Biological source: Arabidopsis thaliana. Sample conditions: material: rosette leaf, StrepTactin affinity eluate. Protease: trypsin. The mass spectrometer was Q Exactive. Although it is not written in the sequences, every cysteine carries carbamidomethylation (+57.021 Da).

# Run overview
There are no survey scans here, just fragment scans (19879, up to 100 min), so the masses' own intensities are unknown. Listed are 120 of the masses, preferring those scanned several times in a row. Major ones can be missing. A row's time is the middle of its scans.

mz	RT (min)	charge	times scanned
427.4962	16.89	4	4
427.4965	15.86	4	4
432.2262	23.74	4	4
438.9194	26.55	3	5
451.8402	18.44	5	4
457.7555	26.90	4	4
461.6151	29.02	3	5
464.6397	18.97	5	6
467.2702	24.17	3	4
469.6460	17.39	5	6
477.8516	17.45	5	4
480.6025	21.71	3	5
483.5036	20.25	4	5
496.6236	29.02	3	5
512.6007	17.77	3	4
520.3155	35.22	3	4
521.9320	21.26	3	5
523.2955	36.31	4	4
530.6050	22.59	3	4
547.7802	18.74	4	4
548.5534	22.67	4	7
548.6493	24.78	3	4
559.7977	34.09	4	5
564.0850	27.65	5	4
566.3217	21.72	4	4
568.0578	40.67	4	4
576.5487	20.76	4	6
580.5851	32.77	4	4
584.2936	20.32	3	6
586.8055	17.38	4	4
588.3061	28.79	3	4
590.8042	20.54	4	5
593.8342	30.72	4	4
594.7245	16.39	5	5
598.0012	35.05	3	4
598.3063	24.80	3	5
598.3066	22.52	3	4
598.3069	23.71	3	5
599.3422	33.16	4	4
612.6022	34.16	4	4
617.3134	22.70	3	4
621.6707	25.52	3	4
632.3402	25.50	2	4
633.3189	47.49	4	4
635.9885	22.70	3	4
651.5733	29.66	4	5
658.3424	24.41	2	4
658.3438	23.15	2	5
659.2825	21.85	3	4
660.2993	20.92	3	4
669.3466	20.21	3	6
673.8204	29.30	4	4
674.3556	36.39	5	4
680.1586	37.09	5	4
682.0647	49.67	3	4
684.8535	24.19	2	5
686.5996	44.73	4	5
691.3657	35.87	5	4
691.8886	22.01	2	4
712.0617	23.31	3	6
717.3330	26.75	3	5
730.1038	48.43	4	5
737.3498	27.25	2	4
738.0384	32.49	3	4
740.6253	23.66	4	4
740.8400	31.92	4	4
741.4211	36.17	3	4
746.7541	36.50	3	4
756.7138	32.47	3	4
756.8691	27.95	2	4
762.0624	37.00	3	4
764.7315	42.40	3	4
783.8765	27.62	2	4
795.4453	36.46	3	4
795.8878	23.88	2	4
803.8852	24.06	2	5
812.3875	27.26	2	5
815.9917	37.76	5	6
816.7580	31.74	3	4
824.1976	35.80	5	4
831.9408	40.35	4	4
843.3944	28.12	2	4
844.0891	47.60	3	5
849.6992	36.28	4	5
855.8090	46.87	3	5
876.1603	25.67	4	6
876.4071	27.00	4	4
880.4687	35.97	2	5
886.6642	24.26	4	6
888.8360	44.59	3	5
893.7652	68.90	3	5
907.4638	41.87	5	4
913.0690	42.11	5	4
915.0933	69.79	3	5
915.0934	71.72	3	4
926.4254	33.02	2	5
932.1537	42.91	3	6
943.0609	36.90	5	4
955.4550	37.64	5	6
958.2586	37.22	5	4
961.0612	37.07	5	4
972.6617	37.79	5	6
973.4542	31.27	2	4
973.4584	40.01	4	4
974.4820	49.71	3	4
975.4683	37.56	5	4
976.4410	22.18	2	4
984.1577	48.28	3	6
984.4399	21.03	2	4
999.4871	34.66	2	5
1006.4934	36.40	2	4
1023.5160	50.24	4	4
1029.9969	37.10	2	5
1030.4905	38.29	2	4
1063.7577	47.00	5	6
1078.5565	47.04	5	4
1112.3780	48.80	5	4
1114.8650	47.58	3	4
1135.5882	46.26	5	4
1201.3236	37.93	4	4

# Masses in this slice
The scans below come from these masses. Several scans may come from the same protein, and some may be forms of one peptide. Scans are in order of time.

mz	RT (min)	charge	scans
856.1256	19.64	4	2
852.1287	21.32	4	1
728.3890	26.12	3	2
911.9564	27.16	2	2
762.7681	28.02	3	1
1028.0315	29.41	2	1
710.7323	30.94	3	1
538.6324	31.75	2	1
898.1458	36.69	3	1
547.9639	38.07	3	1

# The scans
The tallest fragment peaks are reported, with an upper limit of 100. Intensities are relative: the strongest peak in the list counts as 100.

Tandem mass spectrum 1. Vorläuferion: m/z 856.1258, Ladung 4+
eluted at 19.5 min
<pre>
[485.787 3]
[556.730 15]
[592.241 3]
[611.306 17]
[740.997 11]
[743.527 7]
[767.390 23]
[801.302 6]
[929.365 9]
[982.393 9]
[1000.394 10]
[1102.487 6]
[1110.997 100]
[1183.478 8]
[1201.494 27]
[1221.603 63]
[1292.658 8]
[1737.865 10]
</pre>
Labelled peaks: 1221.603 -> y10+, 611.306 -> y10++, 1292.658 -> y11+, 1110.997 -> y22++, 740.997 -> y22+++, 929.365 -> b10+, 1201.494 -> b14+, 1102.487 -> y22-NH3++, 556.730 -> b13-H2O++, 1183.478 -> b14-H2O+, 592.241 -> b14-H2O++
Assignment: IGEHM[Oxidation]SGGSGGGSAPGGGSEGGSDQAPEAEYEEVKK
Reliability: 60%
Source protein: Heat shock 70 kDa protein 10, mitochondrial (HSP70-10, Q9LDZ0), if the peptide is right

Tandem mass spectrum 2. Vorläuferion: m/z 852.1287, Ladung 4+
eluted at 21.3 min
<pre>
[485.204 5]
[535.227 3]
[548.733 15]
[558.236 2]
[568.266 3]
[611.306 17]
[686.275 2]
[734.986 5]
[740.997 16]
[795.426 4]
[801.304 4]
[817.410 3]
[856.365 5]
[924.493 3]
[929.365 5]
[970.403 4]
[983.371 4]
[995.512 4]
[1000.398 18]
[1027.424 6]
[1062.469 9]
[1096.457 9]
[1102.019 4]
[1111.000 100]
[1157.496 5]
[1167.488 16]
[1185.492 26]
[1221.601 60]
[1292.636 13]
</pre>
Labelled peaks: 795.426 -> y6+, 995.512 -> y8+, 1221.601 -> y10+, 611.306 -> y10++, 1292.636 -> y11+, 1062.469 -> y21++, 1111.000 -> y22++, 740.997 -> y22+++, 568.266 -> b5+, 856.365 -> b9+, 970.403 -> b11+, 1027.424 -> b12+, 1185.492 -> b14+, 1096.457 -> b13-H2O+, 548.733 -> b13-H2O++, 1167.488 -> b14-H2O+, 1157.496 -> a14+
Assignment: IGEHMSGGSGGGSAPGGGSEGGSDQAPEAEYEEVKK
Reliability: 90%
Source protein: Heat shock 70 kDa protein 10, mitochondrial (HSP70-10, Q9LDZ0)

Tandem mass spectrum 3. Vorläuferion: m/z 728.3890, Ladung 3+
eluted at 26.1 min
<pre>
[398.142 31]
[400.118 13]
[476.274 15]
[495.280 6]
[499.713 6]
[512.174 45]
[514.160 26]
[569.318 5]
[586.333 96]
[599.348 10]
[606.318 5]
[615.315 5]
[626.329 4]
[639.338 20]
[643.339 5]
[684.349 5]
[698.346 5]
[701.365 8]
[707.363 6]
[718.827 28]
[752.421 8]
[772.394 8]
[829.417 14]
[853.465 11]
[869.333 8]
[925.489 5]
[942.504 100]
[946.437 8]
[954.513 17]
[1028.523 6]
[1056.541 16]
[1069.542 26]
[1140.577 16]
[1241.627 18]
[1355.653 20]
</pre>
Labelled peaks: 476.274 -> y4+, 639.338 -> y5+, 752.421 -> y6+, 853.465 -> y7+, 954.513 -> y8+, 1069.542 -> y9+, 1140.577 -> y10+, 1241.627 -> y11+, 1355.653 -> y12+, 599.348 -> b5+, 615.315 -> b11++, 925.489 -> b8-NH3+, 606.318 -> b11-H2O++, 707.363 -> b13-H2O++
Assignment: KELIDTKNTADTTIYSIEK
Reliability: 99%
Source protein: Heat shock 70 kDa protein 10, mitochondrial (HSP70-10, Q9LDZ0)

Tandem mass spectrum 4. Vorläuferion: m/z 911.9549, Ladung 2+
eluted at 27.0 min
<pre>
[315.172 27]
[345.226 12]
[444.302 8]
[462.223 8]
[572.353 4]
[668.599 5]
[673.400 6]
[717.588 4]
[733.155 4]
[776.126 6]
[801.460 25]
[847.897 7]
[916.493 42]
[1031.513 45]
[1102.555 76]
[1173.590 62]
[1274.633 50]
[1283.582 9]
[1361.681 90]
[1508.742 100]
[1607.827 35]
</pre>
Labelled peaks: 345.226 -> y3+, 444.302 -> y4+, 572.353 -> y5+, 673.400 -> y6+, 801.460 -> y7+, 916.493 -> y8+, 1031.513 -> y9+, 1102.555 -> y10+, 1173.590 -> y11+, 1274.633 -> y12+, 1361.681 -> y13+, 1508.742 -> y14+, 1607.827 -> y15+, 315.172 -> b3+
Assignment: SQVFSTAADN[Deamidated]QTQVGIR
Reliability: 99%
Source protein: Heat shock 70 kDa protein 10, mitochondrial (HSP70-10, Q9LDZ0)

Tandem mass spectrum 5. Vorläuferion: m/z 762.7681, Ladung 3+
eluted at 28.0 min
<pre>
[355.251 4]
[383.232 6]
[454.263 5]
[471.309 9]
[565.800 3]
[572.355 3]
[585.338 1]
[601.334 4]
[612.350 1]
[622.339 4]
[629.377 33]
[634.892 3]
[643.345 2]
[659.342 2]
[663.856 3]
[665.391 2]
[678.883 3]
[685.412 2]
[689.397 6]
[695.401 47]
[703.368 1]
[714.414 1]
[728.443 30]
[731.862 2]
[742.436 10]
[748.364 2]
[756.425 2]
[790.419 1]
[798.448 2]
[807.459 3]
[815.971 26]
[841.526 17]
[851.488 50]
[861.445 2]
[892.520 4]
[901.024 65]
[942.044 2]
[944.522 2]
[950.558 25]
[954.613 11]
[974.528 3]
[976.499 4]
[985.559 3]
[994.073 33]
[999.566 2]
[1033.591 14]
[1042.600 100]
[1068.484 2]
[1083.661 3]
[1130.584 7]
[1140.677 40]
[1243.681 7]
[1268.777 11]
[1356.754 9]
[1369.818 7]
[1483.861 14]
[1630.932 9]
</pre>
Labelled peaks: 471.309 -> y4+, 572.355 -> y5+, 629.377 -> y6+, 728.443 -> y7+, 841.526 -> y8+, 954.613 -> y9+, 1083.661 -> y10+, 1140.677 -> y11+, 1268.777 -> y12+, 634.892 -> y12++, 1369.818 -> y13+, 685.412 -> y13++, 1483.861 -> y14+, 742.436 -> y14++, 1630.932 -> y15+, 815.971 -> y15++, 851.488 -> y16++, 901.024 -> y17++, 950.558 -> y18++, 994.073 -> y19++, 1042.600 -> y20++, 695.401 -> y20+++, 612.350 -> y6-NH3+, 807.459 -> y15-NH3++, 942.044 -> y18-NH3++, 985.559 -> y19-NH3++, 1033.591 -> y20-H2O++, 383.232 -> internal PSVV, 601.334 -> internal PSVVAF
Assignment: TTPSVVAFNTKGELLVGTPAKR
Reliability: 99%
Source protein: Heat shock 70 kDa protein 10, mitochondrial (HSP70-10, Q9LDZ0)

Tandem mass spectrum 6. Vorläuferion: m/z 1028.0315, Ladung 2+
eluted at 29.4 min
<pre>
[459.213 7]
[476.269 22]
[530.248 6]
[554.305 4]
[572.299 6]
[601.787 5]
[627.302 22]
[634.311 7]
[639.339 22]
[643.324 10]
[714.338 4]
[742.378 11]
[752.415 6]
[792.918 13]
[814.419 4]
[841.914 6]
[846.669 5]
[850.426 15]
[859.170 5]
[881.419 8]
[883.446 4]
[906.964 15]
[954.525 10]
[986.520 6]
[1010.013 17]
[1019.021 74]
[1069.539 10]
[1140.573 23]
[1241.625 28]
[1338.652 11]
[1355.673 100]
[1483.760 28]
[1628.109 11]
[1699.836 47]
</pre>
Compared with scan 3, this peptide measures about 128.10 Da lighter. Shared peaks include that scan's y4+, y5+, y6+, y8+, y9+, y10+, y11+ and y12+.
Labelled peaks: 476.269 -> y4+, 639.339 -> y5+, 752.415 -> y6+, 954.525 -> y8+, 1069.539 -> y9+, 1140.573 -> y10+, 1241.625 -> y11+, 1355.673 -> y12+, 1483.760 -> y13+, 742.378 -> y13++, 792.918 -> y14++, 1699.836 -> y15+, 850.426 -> y15++, 906.964 -> y16++, 572.299 -> b5+, 814.419 -> b7+, 986.520 -> b9+, 601.787 -> b11++, 1338.652 -> y12-NH3+, 841.914 -> y15-NH3++, 643.324 -> b12-H2O++, 1019.021 -> p-H2O++
Assignment: ELIDTKNTADTTIYSIEK
Reliability: 99%
Source protein: Heat shock 70 kDa protein 10, mitochondrial (HSP70-10, Q9LDZ0)

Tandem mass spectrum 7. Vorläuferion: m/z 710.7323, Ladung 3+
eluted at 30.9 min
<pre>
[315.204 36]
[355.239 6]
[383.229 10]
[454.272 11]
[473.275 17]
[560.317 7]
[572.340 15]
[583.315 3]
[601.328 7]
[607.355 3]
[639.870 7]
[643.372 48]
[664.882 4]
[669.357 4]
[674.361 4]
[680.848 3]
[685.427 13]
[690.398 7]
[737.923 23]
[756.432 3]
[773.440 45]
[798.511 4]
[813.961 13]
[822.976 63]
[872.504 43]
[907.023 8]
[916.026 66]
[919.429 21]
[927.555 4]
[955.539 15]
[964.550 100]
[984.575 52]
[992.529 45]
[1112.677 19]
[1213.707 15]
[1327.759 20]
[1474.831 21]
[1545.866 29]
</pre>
Compared with scan 5, the neutral mass is about 156.11 Da lighter. Moved by the same mass: that scan's y4+ to 315.204 (y3+ here), y6+ to 473.275 (y5+ here), y7+ to 572.340 (y6+ here), y8+ to 685.427 (y7+ here), y9+ to 798.511 (y8+ here).
Labelled peaks: 315.204 -> y3+, 473.275 -> y5+, 572.340 -> y6+, 685.427 -> y7+, 798.511 -> y8+, 927.555 -> y9+, 984.575 -> y10+, 1112.677 -> y11+, 1213.707 -> y12+, 607.355 -> y12++, 1327.759 -> y13+, 1474.831 -> y14+, 737.923 -> y14++, 1545.866 -> y15+, 773.440 -> y15++, 822.976 -> y16++, 872.504 -> y17++, 916.026 -> y18++, 964.550 -> y19++, 643.372 -> y19+++, 992.529 -> b20++, 813.961 -> y16-H2O++, 907.023 -> y18-H2O++, 955.539 -> y19-H2O++, 383.229 -> internal PSVV
Assignment: TTPSVVAFNTKGELLVGTPAK
Reliability: 99%
Source protein: Heat shock 70 kDa protein 10, mitochondrial (HSP70-10, Q9LDZ0)

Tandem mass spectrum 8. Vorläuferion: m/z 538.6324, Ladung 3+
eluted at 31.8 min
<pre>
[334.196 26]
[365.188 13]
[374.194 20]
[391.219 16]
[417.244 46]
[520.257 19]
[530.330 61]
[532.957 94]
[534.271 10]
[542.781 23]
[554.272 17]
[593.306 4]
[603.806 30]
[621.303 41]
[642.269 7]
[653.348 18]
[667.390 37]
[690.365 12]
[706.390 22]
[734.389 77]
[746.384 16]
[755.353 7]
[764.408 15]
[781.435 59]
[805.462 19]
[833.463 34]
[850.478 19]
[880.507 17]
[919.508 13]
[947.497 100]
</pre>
Labelled peaks: 417.244 -> y3+, 530.330 -> y4+, 667.390 -> y5+, 334.196 -> y5++, 781.435 -> y6+, 391.219 -> y6++, 880.507 -> y7+, 520.257 -> b4+, 621.303 -> b5+, 734.389 -> b6+, 833.463 -> b7+, 947.497 -> b8+, 542.781 -> b9++, 764.408 -> y6-NH3+, 534.271 -> b9-NH3++, 593.306 -> a5+, 706.390 -> a6+, 805.462 -> a7+, 532.957 -> p-NH3+++
Assignment: SRFETLVNHLIER
Reliability: 99%
Source protein: Heat shock 70 kDa protein 10, mitochondrial (HSP70-10, Q9LDZ0)

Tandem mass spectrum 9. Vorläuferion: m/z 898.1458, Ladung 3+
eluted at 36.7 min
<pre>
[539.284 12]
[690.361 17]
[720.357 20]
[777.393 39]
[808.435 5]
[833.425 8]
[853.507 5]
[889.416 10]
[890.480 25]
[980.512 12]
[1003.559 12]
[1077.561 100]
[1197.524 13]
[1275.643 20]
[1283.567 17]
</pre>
Labelled peaks: 720.357 -> y8+, 980.512 -> y10+, 1077.561 -> y11+, 539.284 -> y11++, 1275.643 -> b12+, 808.435 -> b15++
Assignment: AKIELSSTSQTEINLPFITADASGAK
Reliability: 60%
Source protein: Heat shock 70 kDa protein 10, mitochondrial (HSP70-10, Q9LDZ0), if the peptide is right

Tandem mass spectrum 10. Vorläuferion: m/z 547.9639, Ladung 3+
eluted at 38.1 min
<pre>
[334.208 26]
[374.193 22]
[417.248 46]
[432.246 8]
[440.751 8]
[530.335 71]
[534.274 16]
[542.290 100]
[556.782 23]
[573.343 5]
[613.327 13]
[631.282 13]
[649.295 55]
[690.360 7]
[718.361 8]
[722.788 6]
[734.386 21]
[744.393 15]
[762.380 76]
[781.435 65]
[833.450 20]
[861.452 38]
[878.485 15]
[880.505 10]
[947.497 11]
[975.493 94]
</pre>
Labelled peaks: 417.248 -> y3+, 530.335 -> y4+, 781.435 -> y6+, 880.505 -> y7+, 440.751 -> y7++, 649.295 -> b5+, 762.380 -> b6+, 861.452 -> b7+, 975.493 -> b8+, 556.782 -> b9++, 613.327 -> b10++, 734.386 -> b12++, 432.246 -> y7-NH3++, 631.282 -> b5-H2O+, 833.450 -> a7+, 947.497 -> a8+, 542.290 -> p-NH3+++, 534.274 -> internal RFET
Assignment: [Formyl]-SRFETLVNHLIER
Reliability: 30%
Also possible: S[Formyl]RFETLVNHLIER [30%]; SRFET[Formyl]LVNHLIER [25%]
Source protein: Heat shock 70 kDa protein 10, mitochondrial (HSP70-10, Q9LDZ0)

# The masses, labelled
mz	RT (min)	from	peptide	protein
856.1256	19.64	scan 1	IGEHM[Oxidation]SGGSGGGSAPGGGSEGGSDQAPEAEYEEVKK (uncertain)	HSP70-10, if the peptide is right
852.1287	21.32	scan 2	IGEHMSGGSGGGSAPGGGSEGGSDQAPEAEYEEVKK	HSP70-10
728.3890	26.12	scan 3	KELIDTKNTADTTIYSIEK	HSP70-10
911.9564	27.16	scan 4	SQVFSTAADN[Deamidated]QTQVGIR	HSP70-10
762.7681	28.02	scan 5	TTPSVVAFNTKGELLVGTPAKR	HSP70-10
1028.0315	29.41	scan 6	ELIDTKNTADTTIYSIEK	HSP70-10
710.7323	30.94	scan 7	TTPSVVAFNTKGELLVGTPAK	HSP70-10
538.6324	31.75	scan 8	SRFETLVNHLIER	HSP70-10
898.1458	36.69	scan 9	AKIELSSTSQTEINLPFITADASGAK (uncertain)	HSP70-10, if the peptide is right
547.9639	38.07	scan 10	[Formyl]-SRFETLVNHLIER (site uncertain)	HSP70-10

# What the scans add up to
- Scans 2, 3, 4, 5, 6, 7, 8 and 10: 7 peptides of Heat shock 70 kDa protein 10, mitochondrial (HSP70-10, Q9LDZ0). These scans cover residues 90-111, 352-364, 472-488, 579-597 and 647-682 of its 682 residues. Scans 1 and 9 may belong here too.